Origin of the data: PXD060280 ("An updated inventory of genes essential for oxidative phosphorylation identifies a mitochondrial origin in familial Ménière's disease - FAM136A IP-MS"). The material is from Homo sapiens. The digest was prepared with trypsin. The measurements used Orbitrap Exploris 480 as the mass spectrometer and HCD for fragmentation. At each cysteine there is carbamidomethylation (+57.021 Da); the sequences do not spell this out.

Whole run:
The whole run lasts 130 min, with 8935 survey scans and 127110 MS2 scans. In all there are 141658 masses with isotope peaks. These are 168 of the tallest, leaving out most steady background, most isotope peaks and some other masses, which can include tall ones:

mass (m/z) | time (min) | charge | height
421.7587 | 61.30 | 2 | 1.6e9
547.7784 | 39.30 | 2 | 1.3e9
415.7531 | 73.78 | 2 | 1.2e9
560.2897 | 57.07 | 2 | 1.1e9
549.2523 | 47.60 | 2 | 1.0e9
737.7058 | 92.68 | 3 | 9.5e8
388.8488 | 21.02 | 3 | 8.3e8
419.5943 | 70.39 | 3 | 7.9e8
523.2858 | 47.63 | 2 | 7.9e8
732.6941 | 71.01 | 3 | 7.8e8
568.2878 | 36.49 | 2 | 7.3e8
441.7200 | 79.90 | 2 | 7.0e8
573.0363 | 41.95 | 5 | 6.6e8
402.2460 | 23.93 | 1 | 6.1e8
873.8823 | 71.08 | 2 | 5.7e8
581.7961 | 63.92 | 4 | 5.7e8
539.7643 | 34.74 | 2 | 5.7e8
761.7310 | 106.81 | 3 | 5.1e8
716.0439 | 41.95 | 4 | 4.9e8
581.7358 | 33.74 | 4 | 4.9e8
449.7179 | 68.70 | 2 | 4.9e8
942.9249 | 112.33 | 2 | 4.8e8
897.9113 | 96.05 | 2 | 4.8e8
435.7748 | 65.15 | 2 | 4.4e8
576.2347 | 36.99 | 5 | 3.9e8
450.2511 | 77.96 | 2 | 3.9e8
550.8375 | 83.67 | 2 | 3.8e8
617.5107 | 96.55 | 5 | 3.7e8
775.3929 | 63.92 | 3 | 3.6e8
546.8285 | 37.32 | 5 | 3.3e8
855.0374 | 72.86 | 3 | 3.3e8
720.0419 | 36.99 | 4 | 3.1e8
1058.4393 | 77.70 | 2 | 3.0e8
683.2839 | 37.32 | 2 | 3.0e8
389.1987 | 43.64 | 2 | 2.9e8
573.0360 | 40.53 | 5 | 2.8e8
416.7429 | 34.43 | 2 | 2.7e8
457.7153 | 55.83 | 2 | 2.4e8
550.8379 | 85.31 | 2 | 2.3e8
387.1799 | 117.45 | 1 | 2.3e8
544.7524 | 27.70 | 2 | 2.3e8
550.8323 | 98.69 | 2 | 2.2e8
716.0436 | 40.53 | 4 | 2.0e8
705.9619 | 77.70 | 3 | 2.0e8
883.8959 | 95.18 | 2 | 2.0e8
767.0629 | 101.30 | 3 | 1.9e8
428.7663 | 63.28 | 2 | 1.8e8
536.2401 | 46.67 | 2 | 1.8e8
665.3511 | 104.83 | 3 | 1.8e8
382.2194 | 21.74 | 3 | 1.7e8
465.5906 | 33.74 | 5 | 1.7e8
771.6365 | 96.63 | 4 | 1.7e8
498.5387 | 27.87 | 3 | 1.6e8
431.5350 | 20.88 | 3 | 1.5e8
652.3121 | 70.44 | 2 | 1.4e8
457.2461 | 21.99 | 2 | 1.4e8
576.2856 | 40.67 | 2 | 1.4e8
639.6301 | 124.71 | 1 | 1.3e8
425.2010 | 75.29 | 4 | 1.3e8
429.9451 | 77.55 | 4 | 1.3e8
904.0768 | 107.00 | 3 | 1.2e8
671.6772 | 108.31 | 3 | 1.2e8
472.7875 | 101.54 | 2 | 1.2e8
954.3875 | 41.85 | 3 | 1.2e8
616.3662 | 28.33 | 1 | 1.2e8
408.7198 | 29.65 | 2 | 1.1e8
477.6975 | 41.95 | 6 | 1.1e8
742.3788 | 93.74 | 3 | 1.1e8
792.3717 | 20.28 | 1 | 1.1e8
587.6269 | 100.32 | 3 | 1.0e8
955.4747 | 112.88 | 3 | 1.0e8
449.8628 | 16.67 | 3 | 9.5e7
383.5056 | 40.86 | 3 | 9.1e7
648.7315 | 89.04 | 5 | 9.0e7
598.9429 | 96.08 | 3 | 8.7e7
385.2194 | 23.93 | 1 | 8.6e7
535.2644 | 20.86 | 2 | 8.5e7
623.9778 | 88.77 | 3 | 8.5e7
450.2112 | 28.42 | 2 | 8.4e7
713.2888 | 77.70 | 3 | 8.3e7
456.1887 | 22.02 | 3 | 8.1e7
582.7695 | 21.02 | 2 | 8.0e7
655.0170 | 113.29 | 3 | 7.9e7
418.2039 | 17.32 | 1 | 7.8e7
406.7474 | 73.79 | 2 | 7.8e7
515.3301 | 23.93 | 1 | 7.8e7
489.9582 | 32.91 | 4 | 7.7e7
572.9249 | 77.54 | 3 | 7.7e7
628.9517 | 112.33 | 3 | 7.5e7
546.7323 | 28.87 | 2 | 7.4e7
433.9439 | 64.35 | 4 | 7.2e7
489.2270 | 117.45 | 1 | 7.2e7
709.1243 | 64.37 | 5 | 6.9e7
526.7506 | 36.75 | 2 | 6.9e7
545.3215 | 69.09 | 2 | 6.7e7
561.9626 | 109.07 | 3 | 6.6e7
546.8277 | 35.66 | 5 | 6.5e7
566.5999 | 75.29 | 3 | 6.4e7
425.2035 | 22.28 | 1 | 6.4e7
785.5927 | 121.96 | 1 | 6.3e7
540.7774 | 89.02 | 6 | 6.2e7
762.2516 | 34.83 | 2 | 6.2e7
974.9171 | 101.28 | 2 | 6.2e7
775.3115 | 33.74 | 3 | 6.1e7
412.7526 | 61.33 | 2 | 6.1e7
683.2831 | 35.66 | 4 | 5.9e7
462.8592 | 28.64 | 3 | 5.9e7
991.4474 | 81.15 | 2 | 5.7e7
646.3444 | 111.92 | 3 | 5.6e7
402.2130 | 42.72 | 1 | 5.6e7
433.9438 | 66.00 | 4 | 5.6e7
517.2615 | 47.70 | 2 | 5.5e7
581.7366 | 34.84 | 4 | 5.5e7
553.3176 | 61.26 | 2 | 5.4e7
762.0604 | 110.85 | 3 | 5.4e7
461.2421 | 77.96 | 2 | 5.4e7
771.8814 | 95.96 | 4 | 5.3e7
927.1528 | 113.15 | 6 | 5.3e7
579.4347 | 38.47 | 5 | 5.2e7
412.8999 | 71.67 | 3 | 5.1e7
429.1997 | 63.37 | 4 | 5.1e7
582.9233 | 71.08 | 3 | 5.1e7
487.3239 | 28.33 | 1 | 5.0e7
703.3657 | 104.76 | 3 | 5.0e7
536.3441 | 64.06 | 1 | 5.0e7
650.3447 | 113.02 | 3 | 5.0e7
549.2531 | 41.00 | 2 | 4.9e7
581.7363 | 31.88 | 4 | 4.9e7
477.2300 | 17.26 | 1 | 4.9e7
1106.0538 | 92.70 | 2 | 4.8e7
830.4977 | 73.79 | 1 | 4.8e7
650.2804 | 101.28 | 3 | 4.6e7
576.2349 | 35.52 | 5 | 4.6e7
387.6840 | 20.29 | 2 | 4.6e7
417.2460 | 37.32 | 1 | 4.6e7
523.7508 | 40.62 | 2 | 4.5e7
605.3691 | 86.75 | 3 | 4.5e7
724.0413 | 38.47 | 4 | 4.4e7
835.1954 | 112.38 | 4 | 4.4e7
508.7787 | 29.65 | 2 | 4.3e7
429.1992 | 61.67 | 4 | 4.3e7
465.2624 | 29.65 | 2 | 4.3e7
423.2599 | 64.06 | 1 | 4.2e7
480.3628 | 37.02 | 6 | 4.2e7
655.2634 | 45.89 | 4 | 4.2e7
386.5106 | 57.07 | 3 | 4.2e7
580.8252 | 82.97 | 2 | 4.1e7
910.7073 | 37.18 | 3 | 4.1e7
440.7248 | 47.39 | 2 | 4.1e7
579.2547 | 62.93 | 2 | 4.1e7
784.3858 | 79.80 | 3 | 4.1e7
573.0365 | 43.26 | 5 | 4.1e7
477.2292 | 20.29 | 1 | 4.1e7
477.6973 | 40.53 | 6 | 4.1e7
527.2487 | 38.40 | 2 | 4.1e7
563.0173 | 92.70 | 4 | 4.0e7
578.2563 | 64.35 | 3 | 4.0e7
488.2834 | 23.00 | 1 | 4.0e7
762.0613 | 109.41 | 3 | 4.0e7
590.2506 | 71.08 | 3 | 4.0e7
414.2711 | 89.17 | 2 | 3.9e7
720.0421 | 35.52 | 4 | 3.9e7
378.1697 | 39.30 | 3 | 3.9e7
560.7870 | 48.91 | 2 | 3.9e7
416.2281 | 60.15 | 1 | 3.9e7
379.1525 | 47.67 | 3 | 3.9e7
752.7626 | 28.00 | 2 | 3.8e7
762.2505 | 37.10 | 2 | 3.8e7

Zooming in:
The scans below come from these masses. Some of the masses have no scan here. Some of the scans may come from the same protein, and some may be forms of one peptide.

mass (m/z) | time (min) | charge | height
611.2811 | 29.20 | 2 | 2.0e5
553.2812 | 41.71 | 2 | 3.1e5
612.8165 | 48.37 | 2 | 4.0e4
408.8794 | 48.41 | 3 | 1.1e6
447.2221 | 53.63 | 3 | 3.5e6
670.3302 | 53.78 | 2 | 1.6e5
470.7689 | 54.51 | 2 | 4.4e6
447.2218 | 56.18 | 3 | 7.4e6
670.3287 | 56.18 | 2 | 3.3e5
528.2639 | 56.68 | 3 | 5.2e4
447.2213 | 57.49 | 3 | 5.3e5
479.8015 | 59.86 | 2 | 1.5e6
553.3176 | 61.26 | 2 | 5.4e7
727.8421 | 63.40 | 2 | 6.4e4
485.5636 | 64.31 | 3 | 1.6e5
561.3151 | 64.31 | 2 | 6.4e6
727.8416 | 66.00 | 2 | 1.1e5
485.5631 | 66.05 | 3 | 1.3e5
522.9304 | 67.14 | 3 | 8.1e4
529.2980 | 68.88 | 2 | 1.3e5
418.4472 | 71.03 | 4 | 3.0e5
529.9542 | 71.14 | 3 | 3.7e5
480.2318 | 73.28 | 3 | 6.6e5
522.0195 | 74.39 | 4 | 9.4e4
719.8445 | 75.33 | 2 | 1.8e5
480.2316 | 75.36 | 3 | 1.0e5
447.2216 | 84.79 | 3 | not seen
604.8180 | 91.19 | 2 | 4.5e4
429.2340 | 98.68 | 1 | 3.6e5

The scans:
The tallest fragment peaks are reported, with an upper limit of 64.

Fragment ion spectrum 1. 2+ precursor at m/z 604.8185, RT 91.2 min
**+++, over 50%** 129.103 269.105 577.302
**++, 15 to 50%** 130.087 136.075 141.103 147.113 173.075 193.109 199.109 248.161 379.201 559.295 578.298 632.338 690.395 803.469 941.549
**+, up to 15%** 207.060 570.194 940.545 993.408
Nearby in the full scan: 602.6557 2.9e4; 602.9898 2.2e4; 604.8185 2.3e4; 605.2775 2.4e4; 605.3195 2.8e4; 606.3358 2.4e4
Putative peptide: HMHLIPTMTK 99%
From: Protein FAM136A (FAM136A, Q96C01)
Peak identities: 129.103 [y1-H2O], 130.087 [y1-NH3], 147.113 [y1], 199.109 [int(PT)], 248.161 [y2], 269.105 [b2], 379.201 [y3], 559.295 [y5-H2O], 577.302 [y5], 632.338 [b5], 690.395 [y6], 803.469 [y7]

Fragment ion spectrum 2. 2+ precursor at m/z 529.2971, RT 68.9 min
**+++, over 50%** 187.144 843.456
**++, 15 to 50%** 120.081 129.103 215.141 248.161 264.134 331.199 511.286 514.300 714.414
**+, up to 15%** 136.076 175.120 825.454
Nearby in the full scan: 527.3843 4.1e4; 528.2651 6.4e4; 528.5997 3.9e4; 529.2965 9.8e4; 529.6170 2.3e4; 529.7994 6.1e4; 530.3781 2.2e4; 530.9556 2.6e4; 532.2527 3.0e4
Putative peptide: TLETVPLER 90%
From: Heterogeneous nuclear ribonucleoproteins A2/B1 (HNRNPA2B1, P22626)
Peak identities: 175.120 [y1], 187.144 [a2], 215.141 [b2], 514.300 [y4], 714.414 [y6], 825.454 [y7-H2O], 843.456 [y7]

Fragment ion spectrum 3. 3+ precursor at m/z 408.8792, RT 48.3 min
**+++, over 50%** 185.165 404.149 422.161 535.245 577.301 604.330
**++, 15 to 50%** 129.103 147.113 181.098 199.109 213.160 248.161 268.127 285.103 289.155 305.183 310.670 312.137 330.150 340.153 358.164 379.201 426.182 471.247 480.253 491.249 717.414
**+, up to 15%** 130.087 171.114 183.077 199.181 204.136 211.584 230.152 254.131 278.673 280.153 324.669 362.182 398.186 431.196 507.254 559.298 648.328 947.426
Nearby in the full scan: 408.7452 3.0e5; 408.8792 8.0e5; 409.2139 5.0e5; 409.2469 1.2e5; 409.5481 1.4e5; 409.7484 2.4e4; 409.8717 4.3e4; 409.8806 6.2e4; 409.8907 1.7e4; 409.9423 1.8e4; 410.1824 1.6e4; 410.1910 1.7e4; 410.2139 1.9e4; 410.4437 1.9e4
Compared with scan 1, this peptide measures about 15.99 Da heavier. The peaks in common include that scan's y1, y2, y3 and y5. Shifted by that mass: that scan's b2 to 285.103, b5 to 648.328.
Putative peptide: HM(ox)HLIPTMTK 98%
From: Protein FAM136A (FAM136A, Q96C01)
Peak identities: 129.103 [y1-H2O], 130.087 [y1-NH3], 147.113 [y1], 171.114 [int(PT-CO)], 181.098 [y3-H2O^2], 199.109 [int(PT)], 211.584 [b3^2], 230.152 [y2-H2O], 248.161 [y2], 268.127 [b4^2], 280.153 [y5-H2O^2], 285.103 [b2], 289.155 [y5^2], 312.137 [int(PTM-H2O)], 324.669 [b5^2], 330.150 [int(PTM)], 358.164 [b3-CH4SO], 379.201 [y3], 398.186 [int(M(ox)HL)], 404.149 [b3-H2O], 422.161 [b3], 431.196 [int(PTMT)], 471.247 [b4-CH4SO], 480.253 [y4], 507.254 [a4], 535.245 [b4], 577.301 [y5], 648.328 [b5]

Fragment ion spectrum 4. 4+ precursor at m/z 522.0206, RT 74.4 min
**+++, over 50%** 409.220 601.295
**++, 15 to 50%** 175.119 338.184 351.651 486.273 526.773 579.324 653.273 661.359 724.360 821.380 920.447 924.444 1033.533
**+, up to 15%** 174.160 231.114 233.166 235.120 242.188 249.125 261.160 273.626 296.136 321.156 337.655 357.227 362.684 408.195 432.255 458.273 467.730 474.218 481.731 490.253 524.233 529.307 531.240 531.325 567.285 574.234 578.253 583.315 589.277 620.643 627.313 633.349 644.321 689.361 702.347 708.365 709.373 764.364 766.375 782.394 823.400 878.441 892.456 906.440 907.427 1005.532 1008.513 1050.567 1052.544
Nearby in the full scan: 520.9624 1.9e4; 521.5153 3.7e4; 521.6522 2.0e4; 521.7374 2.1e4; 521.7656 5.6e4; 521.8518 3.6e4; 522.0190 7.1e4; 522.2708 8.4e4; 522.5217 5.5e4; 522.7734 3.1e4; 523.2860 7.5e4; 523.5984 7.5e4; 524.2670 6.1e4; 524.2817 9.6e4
Putative peptide: RLSEDYGVLKTDEGIAYR 99%
From: Peroxiredoxin-2 (PRDX2, P32119)
Peak identities: 175.119 [y1], 235.120 [b4-NH3^2], 242.188 [int(LK)], 321.156 [y2-NH3], 338.184 [y2], 357.227 [b3], 409.220 [y3], 458.273 [a4], 474.218 [int(KTDE)], 486.273 [b4], 526.773 [y9^2], 579.324 [y5], 583.315 [y10^2], 601.295 [b5], 661.359 [y12^2], 689.361 [b12^2], 708.365 [y6], 764.364 [b6], 782.394 [b14^2], 821.380 [b7], 823.400 [y7], 892.456 [a8], 906.440 [y8-H2O], 907.427 [y8-NH3], 920.447 [b8], 924.444 [y8], 1005.532 [a9], 1033.533 [b9], 1052.544 [y9]

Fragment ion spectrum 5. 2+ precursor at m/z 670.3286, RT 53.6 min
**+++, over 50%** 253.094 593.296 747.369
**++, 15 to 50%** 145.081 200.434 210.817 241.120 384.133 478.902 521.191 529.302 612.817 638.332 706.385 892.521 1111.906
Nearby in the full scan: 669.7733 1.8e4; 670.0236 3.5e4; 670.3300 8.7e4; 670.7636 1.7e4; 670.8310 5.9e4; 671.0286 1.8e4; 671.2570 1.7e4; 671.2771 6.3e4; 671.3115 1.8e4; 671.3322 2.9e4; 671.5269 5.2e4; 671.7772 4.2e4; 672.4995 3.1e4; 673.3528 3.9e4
Putative peptide: DHMHLIPTM(ox)TK 98%
From: Protein FAM136A (FAM136A, Q96C01)
Peak identities: 253.094 [b2], 384.133 [b3], 521.191 [b4], 529.302 [y5-CH4SO], 593.296 [y5], 612.817 [y10^2], 638.332 [precursor-CH4SO^2], 706.385 [y6], 747.369 [b6]

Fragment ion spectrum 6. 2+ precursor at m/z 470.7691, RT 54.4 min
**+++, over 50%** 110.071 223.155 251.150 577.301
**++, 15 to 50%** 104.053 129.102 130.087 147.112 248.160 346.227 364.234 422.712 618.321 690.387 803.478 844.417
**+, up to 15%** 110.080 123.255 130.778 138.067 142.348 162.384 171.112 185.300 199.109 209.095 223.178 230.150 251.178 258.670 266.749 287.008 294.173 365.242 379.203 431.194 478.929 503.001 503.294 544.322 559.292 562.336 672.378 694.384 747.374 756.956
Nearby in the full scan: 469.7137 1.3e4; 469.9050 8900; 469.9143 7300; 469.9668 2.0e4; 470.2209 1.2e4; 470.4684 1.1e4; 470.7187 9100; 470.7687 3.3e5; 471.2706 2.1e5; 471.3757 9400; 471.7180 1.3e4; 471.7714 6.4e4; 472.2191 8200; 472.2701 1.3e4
Compared with scan 1, the neutral mass is about 268.10 Da lighter. Recurring here: scan 1's y1, y2, y3, y5, y6 and y7. Shifted by that mass: scan 1's b5 to 364.234 (b3 here).
Putative peptide: HLIPTMTK 99%
From: Protein FAM136A (FAM136A, Q96C01)
Peak identities: 104.053 [immonium M], 110.071 [immonium H], 129.102 [y1-H2O], 130.087 [y1-NH3], 147.112 [y1], 171.112 [int(PT-CO)], 199.109 [int(PT)], 223.155 [a2], 230.150 [y2-H2O], 248.160 [y2], 251.150 [b2], 346.227 [b3-H2O], 364.234 [b3], 379.203 [y3], 431.194 [int(PTMT)], 544.322 [b5-H2O], 559.292 [y5-H2O], 562.336 [b5], 577.301 [y5], 672.378 [y6-H2O], 690.387 [y6], 803.478 [y7]

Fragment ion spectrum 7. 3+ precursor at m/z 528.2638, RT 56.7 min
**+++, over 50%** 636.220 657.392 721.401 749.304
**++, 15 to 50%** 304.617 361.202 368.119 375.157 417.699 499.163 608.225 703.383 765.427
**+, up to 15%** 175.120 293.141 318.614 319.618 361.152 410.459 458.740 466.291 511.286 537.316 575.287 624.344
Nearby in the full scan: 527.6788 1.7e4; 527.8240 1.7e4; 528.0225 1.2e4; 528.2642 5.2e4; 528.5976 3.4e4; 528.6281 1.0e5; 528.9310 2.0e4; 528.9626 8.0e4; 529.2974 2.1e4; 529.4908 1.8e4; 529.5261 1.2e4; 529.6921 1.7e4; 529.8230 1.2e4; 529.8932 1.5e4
Putative peptide: DDHMHLIPTM(ox)TKK 99%
From: Protein FAM136A (FAM136A, Q96C01)
Peak identities: 318.614 [b5^2], 361.202 [y6^2], 368.119 [b3], 375.157 [b6^2], 499.163 [b4], 575.287 [int(PTM(ox)TK)], 608.225 [a5], 624.344 [y5], 636.220 [b5], 657.392 [y6-CH4SO], 703.383 [y6-H2O], 721.401 [y6], 749.304 [b6]

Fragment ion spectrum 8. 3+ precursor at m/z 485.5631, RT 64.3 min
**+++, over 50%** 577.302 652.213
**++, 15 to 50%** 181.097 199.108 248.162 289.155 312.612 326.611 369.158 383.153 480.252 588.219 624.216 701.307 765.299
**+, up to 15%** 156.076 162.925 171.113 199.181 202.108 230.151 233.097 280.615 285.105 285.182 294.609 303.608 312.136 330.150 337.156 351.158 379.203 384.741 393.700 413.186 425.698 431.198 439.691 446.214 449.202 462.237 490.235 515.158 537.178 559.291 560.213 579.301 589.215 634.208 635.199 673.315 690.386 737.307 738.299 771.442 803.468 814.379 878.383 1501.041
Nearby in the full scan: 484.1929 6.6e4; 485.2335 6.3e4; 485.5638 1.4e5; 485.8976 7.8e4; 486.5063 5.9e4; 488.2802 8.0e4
Against scan 3, this peptide measures about 230.05 Da heavier. Recurring here: that scan's y2, y3, y4, y5 and y5^2. Moved by the same mass, divided by the ion's charge: that scan's b2 to 515.158 (b4 here), b3 to 652.213 (b5 here), b3^2 to 326.611 (b5^2 here), b4 to 765.299 (b6 here), b4^2 to 383.153 (b6^2 here).
Putative peptide: DDHM(ox)HLIPTMTK 98%
From: Protein FAM136A (FAM136A, Q96C01)
Peak identities: 171.113 [int(PT-CO)], 181.097 [y3-H2O^2], 199.108 [int(PT)], 230.151 [y2-H2O], 233.097 [int(TM)], 248.162 [y2], 289.155 [y5^2], 312.136 [int(PTM-H2O)], 326.611 [b5^2], 330.150 [int(PTM)], 379.203 [y3], 383.153 [b6^2], 431.198 [int(PTMT)], 439.691 [b7^2], 462.237 [y4-H2O], 480.252 [y4], 515.158 [b4], 559.291 [y5-H2O], 577.302 [y5], 588.219 [b5-CH4SO], 624.216 [a5], 634.208 [b5-H2O], 652.213 [b5], 690.386 [y6], 737.307 [a6], 765.299 [b6], 803.468 [y7], 878.383 [b7]

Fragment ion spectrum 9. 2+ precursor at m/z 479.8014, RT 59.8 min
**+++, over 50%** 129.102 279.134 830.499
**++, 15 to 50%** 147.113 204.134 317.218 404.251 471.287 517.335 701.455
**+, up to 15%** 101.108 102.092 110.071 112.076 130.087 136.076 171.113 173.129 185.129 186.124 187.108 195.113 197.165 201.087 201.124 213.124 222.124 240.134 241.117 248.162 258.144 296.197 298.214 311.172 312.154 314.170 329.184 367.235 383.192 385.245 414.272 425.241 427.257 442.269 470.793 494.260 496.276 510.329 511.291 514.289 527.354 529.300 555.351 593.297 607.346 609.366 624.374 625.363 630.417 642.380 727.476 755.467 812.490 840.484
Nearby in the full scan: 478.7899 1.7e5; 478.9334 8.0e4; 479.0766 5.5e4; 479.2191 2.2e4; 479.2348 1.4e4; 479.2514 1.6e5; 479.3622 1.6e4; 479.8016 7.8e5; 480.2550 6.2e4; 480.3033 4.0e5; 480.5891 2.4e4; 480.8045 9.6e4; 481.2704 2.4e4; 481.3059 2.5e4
Putative peptide: KEALLSIGK 99%
From: Protein FAM136A (FAM136A, Q96C01)
Peak identities: 101.108 [a1], 129.102 [y1-H2O], 130.087 [y1-NH3], 147.113 [y1], 171.113 [int(IG)], 173.129 [int(LS-CO)], 185.129 [int(AL)], 186.124 [y2-H2O], 187.108 [y2-NH3], 201.087 [int(EA)], 201.124 [int(LS)], 204.134 [y2], 213.124 [b4-NH3^2], 240.134 [b2-H2O], 241.117 [b2-NH3], 258.144 [b2], 298.214 [int(ALL)], 311.172 [b3-H2O], 312.154 [b3-NH3], 314.170 [int(EAL)], 317.218 [y3], 329.184 [b3], 385.245 [int(ALLS)], 404.251 [y4], 414.272 [a4], 425.241 [b4-NH3], 427.257 [int(EALL)], 442.269 [b4], 470.793 [precursor-H2O^2], 471.287 [precursor-NH3^2], 517.335 [y5], 527.354 [a5], 555.351 [b5], 624.374 [b6-H2O], 630.417 [y6], 642.380 [b6], 701.455 [y7], 727.476 [a7], 755.467 [b7], 812.490 [b8], 830.499 [y8]

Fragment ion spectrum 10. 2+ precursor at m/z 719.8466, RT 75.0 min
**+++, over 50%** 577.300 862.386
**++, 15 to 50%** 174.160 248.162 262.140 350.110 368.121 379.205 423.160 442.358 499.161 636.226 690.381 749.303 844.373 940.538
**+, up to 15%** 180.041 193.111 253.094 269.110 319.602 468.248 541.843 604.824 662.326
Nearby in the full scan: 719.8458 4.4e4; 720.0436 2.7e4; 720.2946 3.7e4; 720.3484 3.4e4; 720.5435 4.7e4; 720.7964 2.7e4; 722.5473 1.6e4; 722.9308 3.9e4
Against scan 8, this peptide measures about 15.99 Da lighter. Shared peaks include scan 8's y2, y3, y5 and y6. Moved by the same mass: scan 8's b4 to 499.161, b5 to 636.226, b6 to 749.303, b7 to 862.386.
Putative peptide: DDHMHLIPTMTK 99%
From: Protein FAM136A (FAM136A, Q96C01)
Peak identities: 248.162 [y2], 253.094 [int(DH)], 269.110 [int(HM)], 350.110 [b3-H2O], 368.121 [b3], 379.205 [y3], 499.161 [b4], 577.300 [y5], 604.824 [y10^2], 636.226 [b5], 662.326 [y11^2], 690.381 [y6], 749.303 [b6], 844.373 [b7-H2O], 862.386 [b7], 940.538 [y8]

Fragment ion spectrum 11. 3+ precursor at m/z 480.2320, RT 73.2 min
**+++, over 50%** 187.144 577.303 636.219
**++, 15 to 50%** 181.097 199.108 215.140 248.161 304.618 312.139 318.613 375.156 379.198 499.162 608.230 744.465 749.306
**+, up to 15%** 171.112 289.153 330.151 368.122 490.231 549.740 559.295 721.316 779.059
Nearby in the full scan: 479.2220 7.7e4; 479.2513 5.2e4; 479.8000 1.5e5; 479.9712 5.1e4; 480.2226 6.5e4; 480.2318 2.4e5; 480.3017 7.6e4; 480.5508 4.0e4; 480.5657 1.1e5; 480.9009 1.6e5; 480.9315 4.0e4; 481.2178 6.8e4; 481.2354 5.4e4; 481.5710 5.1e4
Same neutral mass as scan 10, in a different charge state, but 2 min earlier. Recurring here: scan 10's b3, b4, b5, b6, y2, y3 and y5.
Putative peptide: DDHMHLIPTMTK 99%
From: Protein FAM136A (FAM136A, Q96C01)
Peak identities: 171.112 [int(PT-CO)], 181.097 [y3-H2O^2], 199.108 [int(PT)], 248.161 [y2], 289.153 [y5^2], 312.139 [int(PTM-H2O)], 318.613 [b5^2], 330.151 [int(PTM)], 368.122 [b3], 375.156 [b6^2], 379.198 [y3], 499.162 [b4], 559.295 [y5-H2O], 577.303 [y5], 608.230 [a5], 636.219 [b5], 749.306 [b6]

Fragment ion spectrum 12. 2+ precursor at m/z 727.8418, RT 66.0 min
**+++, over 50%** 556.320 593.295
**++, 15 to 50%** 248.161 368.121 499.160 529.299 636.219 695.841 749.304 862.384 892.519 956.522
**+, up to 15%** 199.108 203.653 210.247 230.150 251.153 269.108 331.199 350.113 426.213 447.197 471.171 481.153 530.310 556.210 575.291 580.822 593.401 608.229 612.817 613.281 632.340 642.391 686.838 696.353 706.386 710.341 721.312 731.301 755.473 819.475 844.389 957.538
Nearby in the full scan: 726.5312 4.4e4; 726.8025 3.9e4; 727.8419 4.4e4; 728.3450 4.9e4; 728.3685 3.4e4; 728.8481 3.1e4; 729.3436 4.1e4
Against scan 10, this peptide measures about 15.99 Da heavier. Recurring here: that scan's b3, b4, b5, b6, b7 and y2. Moved by the same mass, divided by the ion's charge: that scan's y5 to 593.295, y6 to 706.386, y8 to 956.522, y10^2 to 612.817.
Putative peptide: DDHMHLIPTM(ox)TK 98%
From: Protein FAM136A (FAM136A, Q96C01)
Peak identities: 199.108 [int(PT)], 230.150 [y2-H2O], 248.161 [y2], 251.153 [int(HL)], 269.108 [int(HM)], 331.199 [y3-CH4SO], 350.113 [b3-H2O], 368.121 [b3], 481.153 [b4-H2O], 499.160 [b4], 529.299 [y5-CH4SO], 575.291 [y5-H2O], 593.295 [y5], 608.229 [a5], 612.817 [y10^2], 636.219 [b5], 695.841 [precursor-CH4SO^2], 706.386 [y6], 721.312 [a6], 731.301 [b6-H2O], 749.304 [b6], 819.475 [y7], 844.389 [b7-H2O], 862.384 [b7], 956.522 [y8]

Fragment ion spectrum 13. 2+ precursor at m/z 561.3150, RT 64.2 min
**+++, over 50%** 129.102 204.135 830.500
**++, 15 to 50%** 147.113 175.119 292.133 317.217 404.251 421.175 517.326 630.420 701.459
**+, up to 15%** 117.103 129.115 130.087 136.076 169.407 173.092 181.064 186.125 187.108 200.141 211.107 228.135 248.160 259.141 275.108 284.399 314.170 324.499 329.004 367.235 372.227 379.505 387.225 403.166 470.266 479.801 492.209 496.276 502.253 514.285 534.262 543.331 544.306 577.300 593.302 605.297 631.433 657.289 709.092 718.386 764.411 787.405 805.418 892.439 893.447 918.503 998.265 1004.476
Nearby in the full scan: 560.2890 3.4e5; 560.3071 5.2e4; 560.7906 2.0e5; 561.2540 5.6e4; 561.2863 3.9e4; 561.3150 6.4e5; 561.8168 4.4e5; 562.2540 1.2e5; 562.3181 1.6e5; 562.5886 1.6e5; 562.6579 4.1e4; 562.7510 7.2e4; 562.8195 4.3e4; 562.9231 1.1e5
Compared with scan 9, the neutral mass is about 163.03 Da heavier. Recurring here: that scan's y1, y2, y3, y4, y6, y7 and y8. Shifted by that mass: that scan's b2 to 421.175 (b3 here), b3 to 492.209 (b4 here), b4 to 605.297 (b5 here), b5 to 718.386 (b6 here), b6 to 805.418 (b7 here).
Putative peptide: M(diox)KEALLSIGK 90%
From: Protein FAM136A (FAM136A, Q96C01)
Peak identities: 129.102 [y1-H2O], 130.087 [y1-NH3], 147.113 [y1], 186.125 [y2-H2O], 187.108 [y2-NH3], 204.135 [y2], 275.108 [b2-NH3], 292.133 [b2], 314.170 [int(EAL)], 317.217 [y3], 387.225 [y4-NH3], 403.166 [b3-H2O], 404.251 [y4], 421.175 [b3], 479.801 [y9^2], 492.209 [b4], 577.300 [a5], 605.297 [b5], 630.420 [y6], 701.459 [y7], 718.386 [b6], 787.405 [b7-H2O], 805.418 [b7], 830.500 [y8], 918.503 [b8]

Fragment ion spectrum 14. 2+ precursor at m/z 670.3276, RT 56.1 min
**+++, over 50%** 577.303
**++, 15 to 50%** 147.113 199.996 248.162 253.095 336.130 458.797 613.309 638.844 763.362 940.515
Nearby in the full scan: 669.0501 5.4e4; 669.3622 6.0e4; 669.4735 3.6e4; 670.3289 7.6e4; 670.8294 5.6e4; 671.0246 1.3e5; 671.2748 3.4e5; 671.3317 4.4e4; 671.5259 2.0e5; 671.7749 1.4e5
Against scan 3, the neutral mass is about 115.02 Da heavier. Recurring here: that scan's y1, y2 and y5. Shifted by that mass: scan 3's b5 to 763.362 (b6 here).
Putative peptide: DHM(ox)HLIPTMTK 98%
From: Protein FAM136A (FAM136A, Q96C01)
Peak identities: 147.113 [y1], 248.162 [y2], 253.095 [b2], 336.130 [b3-CH4SO], 577.303 [y5], 763.362 [b6]

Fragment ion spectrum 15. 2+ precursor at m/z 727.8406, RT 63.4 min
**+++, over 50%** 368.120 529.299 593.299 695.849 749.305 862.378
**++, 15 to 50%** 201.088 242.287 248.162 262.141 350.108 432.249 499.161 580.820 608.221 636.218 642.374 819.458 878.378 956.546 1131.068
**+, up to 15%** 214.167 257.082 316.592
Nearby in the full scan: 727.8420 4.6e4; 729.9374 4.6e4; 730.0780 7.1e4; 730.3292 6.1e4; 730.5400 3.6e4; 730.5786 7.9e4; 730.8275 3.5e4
The same precursor as scan 12, but 3 min earlier. Recurring here: that scan's b3, b4, b5, b6, b7, y2, y5 and y7.
Putative peptide: DDHMHLIPTM(ox)TK 98%
From: Protein FAM136A (FAM136A, Q96C01)
Peak identities: 248.162 [y2], 350.108 [b3-H2O], 368.120 [b3], 432.249 [y4-CH4SO], 499.161 [b4], 529.299 [y5-CH4SO], 593.299 [y5], 608.221 [a5], 636.218 [b5], 749.305 [b6], 819.458 [y7], 862.378 [b7]

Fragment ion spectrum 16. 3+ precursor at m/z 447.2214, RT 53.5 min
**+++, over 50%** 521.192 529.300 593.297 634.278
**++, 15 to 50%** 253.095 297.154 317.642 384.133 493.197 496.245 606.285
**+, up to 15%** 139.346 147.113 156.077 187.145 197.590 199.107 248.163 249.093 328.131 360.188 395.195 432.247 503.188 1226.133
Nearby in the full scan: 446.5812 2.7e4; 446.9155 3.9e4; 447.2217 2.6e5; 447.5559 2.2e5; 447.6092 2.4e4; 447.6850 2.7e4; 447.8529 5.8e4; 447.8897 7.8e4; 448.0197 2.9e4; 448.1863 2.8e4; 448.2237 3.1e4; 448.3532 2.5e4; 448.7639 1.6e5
The same neutral mass as scan 5, in a different charge state and at about the same time. Recurring here: that scan's b2, b3, b4 and y5.
Putative peptide: DHMHLIPTM(ox)TK 99%
From: Protein FAM136A (FAM136A, Q96C01)
Peak identities: 147.113 [y1], 199.107 [int(PT)], 248.163 [y2], 249.093 [int(TM(ox))], 253.095 [b2], 297.154 [y5^2], 317.642 [b5^2], 384.133 [b3], 395.195 [y3], 432.247 [y4-CH4SO], 493.197 [a4], 496.245 [y4], 503.188 [b4-H2O], 521.192 [b4], 529.300 [y5-CH4SO], 593.297 [y5], 606.285 [a5], 634.278 [b5]

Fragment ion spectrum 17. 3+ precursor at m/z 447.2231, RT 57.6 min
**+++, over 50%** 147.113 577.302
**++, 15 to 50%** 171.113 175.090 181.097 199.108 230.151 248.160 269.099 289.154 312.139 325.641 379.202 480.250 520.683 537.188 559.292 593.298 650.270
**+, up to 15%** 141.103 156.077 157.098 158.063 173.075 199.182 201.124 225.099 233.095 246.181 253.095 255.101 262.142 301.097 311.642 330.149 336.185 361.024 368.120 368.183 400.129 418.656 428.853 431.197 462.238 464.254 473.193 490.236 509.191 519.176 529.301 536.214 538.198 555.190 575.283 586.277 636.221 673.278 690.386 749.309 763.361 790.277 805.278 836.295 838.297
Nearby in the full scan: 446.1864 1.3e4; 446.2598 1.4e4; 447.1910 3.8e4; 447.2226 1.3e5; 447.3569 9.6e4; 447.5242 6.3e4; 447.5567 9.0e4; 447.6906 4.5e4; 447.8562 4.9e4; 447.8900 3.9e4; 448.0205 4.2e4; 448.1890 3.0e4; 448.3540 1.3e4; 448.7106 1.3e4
The same precursor as scan 16, but 4 min later. A modification may sit on another residue here, which would move the fragments between the two sites. The peaks in common include that scan's b2, y1 and y2.
Putative peptide: DHM(ox)HLIPTMTK 99%
From: Protein FAM136A (FAM136A, Q96C01)
Peak identities: 147.113 [y1], 171.113 [int(PT-CO)], 181.097 [y3-H2O^2], 199.108 [int(PT)], 225.099 [a2], 230.151 [y2-H2O], 233.095 [int(TM)], 248.160 [y2], 253.095 [b2], 269.099 [b4^2], 289.154 [y5^2], 312.139 [int(PTM-H2O)], 325.641 [b5^2], 330.149 [int(PTM)], 379.202 [y3], 400.129 [b3], 431.197 [int(PTMT)], 462.238 [y4-H2O], 473.193 [b4-CH4SO], 480.250 [y4], 509.191 [a4], 519.176 [b4-H2O], 537.188 [b4], 559.292 [y5-H2O], 577.302 [y5], 586.277 [b5-CH4SO], 650.270 [b5], 690.386 [y6], 763.361 [b6]

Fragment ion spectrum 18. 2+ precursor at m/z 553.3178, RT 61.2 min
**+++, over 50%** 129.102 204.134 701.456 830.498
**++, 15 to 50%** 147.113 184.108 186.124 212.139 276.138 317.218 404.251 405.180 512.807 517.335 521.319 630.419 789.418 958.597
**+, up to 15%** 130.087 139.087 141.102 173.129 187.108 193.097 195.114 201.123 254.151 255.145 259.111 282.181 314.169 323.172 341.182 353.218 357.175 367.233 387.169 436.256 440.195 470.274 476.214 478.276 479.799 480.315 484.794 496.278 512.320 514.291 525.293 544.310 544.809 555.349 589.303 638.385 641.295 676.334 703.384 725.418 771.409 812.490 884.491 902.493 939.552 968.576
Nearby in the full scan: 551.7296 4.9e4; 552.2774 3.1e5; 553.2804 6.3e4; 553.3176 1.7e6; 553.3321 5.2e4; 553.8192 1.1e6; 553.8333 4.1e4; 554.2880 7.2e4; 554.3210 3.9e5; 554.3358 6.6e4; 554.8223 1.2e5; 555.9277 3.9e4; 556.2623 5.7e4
Against scan 13, this peptide measures about 15.99 Da lighter. Shared peaks include that scan's y1, y2, y3, y4, y6, y7, y8 and y9^2. Moved by the same mass: scan 13's b2 to 276.138, b3 to 405.180, b4 to 476.214, b5 to 589.303, b7 to 789.418.
Putative peptide: M(ox)KEALLSIGK 99%
From: Protein FAM136A (FAM136A, Q96C01)
Peak identities: 129.102 [y1-H2O], 130.087 [y1-NH3], 147.113 [y1], 173.129 [int(LS-CO)], 186.124 [y2-H2O], 187.108 [y2-NH3], 201.123 [int(LS)], 204.134 [y2], 212.139 [b2-CH4SO], 259.111 [b2-NH3], 276.138 [b2], 314.169 [int(EAL)], 317.218 [y3], 341.182 [b3-CH4SO], 387.169 [b3-H2O], 404.251 [y4], 405.180 [b3], 476.214 [b4], 479.799 [y9^2], 517.335 [y5], 521.319 [precursor-CH4SO^2], 544.310 [precursor-H2O^2], 544.809 [precursor-NH3^2], 589.303 [b5], 630.419 [y6], 638.385 [b6-CH4SO], 701.456 [y7], 725.418 [b7-CH4SO], 771.409 [b7-H2O], 789.418 [b7], 812.490 [y8-H2O], 830.498 [y8], 884.491 [b8-H2O], 902.493 [b8], 958.597 [y9]

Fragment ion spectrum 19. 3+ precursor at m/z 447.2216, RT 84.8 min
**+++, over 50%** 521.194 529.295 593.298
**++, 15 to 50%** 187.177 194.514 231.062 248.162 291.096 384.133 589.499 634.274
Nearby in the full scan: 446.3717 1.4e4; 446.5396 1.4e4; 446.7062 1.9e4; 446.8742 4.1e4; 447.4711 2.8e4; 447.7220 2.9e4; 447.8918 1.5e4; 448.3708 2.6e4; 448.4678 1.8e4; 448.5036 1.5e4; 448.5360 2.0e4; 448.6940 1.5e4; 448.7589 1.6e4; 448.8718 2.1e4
The same neutral mass as scan 5, at another charge, but 31 min later. The peaks in common include scan 5's b3, b4 and y5.
Putative peptide: DHMHLIPTM(ox)TK 98%
From: Protein FAM136A (FAM136A, Q96C01)
Peak identities: 248.162 [y2], 384.133 [b3], 521.194 [b4], 593.298 [y5], 634.274 [b5]

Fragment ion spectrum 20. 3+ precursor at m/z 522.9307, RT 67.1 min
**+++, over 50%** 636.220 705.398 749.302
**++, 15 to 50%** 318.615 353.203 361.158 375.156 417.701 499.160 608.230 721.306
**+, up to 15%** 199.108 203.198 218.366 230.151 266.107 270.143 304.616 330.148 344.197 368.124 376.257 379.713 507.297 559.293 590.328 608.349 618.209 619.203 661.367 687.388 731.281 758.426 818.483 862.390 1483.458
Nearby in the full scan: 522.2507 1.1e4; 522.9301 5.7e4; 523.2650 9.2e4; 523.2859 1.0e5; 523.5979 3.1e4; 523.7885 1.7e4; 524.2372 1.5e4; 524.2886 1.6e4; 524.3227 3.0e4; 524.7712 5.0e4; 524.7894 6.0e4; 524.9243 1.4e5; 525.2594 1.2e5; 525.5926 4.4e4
Compared with scan 7, the neutral mass is about 16.00 Da lighter. The peaks in common include that scan's b3, b4, b5, b5^2, b6 and b6^2. Shifted by that mass, divided by the ion's charge: that scan's y5 to 608.349, y6 to 705.398, y6^2 to 353.203.
Putative peptide: DDHMHLIPTMTKK 99%
From: Protein FAM136A (FAM136A, Q96C01)
Peak identities: 199.108 [int(PT)], 230.151 [int(TK)], 318.615 [b5^2], 330.148 [int(PTM)], 344.197 [y6-H2O^2], 353.203 [y6^2], 368.124 [b3], 375.156 [b6^2], 376.257 [y3], 499.160 [b4], 507.297 [y4], 559.293 [int(PTMTK)], 608.230 [a5], 608.349 [y5], 618.209 [b5-H2O], 636.220 [b5], 687.388 [y6-H2O], 705.398 [y6], 721.306 [a6], 749.302 [b6], 818.483 [y7], 862.390 [b7]

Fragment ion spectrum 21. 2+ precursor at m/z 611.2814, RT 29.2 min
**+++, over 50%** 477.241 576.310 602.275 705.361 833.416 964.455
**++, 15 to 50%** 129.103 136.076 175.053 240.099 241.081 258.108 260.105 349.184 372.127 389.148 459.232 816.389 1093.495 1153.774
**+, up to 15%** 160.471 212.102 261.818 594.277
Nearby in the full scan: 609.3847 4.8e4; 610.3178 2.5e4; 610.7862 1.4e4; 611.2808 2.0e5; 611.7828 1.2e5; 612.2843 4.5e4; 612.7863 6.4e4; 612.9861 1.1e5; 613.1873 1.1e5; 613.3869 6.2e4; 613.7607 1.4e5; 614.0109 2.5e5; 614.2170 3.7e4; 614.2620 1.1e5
Putative peptide: QEMQEVQSSR 99%
From: Heterogeneous nuclear ribonucleoproteins A2/B1 (HNRNPA2B1, P22626)
Peak identities: 240.099 [b2-H2O], 241.081 [b2-NH3], 258.108 [b2], 260.105 [int(MQ)], 349.184 [y3], 372.127 [b3-NH3], 389.148 [b3], 459.232 [y4-H2O], 477.241 [y4], 576.310 [y5], 602.275 [precursor-H2O^2], 705.361 [y6], 816.389 [y7-NH3], 833.416 [y7], 964.455 [y8], 1093.495 [y9]

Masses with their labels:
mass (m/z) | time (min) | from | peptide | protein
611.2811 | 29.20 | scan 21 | QEMQEVQSSR | HNRNPA2B1
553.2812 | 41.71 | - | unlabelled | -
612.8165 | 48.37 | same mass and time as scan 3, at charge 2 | HM(ox)HLIPTMTK | FAM136A
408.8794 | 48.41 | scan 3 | HM(ox)HLIPTMTK | FAM136A
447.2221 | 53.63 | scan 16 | DHMHLIPTM(ox)TK | FAM136A
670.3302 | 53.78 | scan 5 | DHMHLIPTM(ox)TK | FAM136A
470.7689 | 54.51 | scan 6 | HLIPTMTK | FAM136A
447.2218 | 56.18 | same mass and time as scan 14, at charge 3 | DHM(ox)HLIPTMTK | FAM136A
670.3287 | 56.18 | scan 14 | DHM(ox)HLIPTMTK | FAM136A
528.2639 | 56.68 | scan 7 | DDHMHLIPTM(ox)TKK | FAM136A
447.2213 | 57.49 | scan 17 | DHM(ox)HLIPTMTK | FAM136A
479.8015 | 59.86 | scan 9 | KEALLSIGK | FAM136A
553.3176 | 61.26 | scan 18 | M(ox)KEALLSIGK | FAM136A
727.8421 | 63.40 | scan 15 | DDHMHLIPTM(ox)TK | FAM136A
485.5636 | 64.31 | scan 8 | DDHM(ox)HLIPTMTK | FAM136A
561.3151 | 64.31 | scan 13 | M(diox)KEALLSIGK | FAM136A
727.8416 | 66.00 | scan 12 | DDHMHLIPTM(ox)TK | FAM136A
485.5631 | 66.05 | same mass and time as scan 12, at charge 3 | DDHMHLIPTM(ox)TK | FAM136A
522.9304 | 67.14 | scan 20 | DDHMHLIPTMTKK | FAM136A
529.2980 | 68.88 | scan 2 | TLETVPLER | HNRNPA2B1
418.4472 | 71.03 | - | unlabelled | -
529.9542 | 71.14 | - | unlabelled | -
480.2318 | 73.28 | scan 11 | DDHMHLIPTMTK | FAM136A
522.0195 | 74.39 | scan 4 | RLSEDYGVLKTDEGIAYR | PRDX2
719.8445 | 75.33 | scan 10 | DDHMHLIPTMTK | FAM136A
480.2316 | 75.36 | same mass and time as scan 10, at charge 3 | DDHMHLIPTMTK | FAM136A
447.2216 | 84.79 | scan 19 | DHMHLIPTM(ox)TK | FAM136A
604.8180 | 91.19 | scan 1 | HMHLIPTMTK | FAM136A
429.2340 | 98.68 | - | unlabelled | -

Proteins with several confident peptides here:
- Scans 1, 3, 5, 6, 7, 8, 9, 10, 11, 12, 13, 14, 15, 16, 17, 18, 19 and 20: 7 peptides of Protein FAM136A (FAM136A, Q96C01). These scans cover residues 116-138 of its 138 residues.
- Scans 2 and 21: 2 peptides of Heterogeneous nuclear ribonucleoproteins A2/B1 (HNRNPA2B1, P22626). These scans cover residues 4-12 and 191-200 of its 353 residues.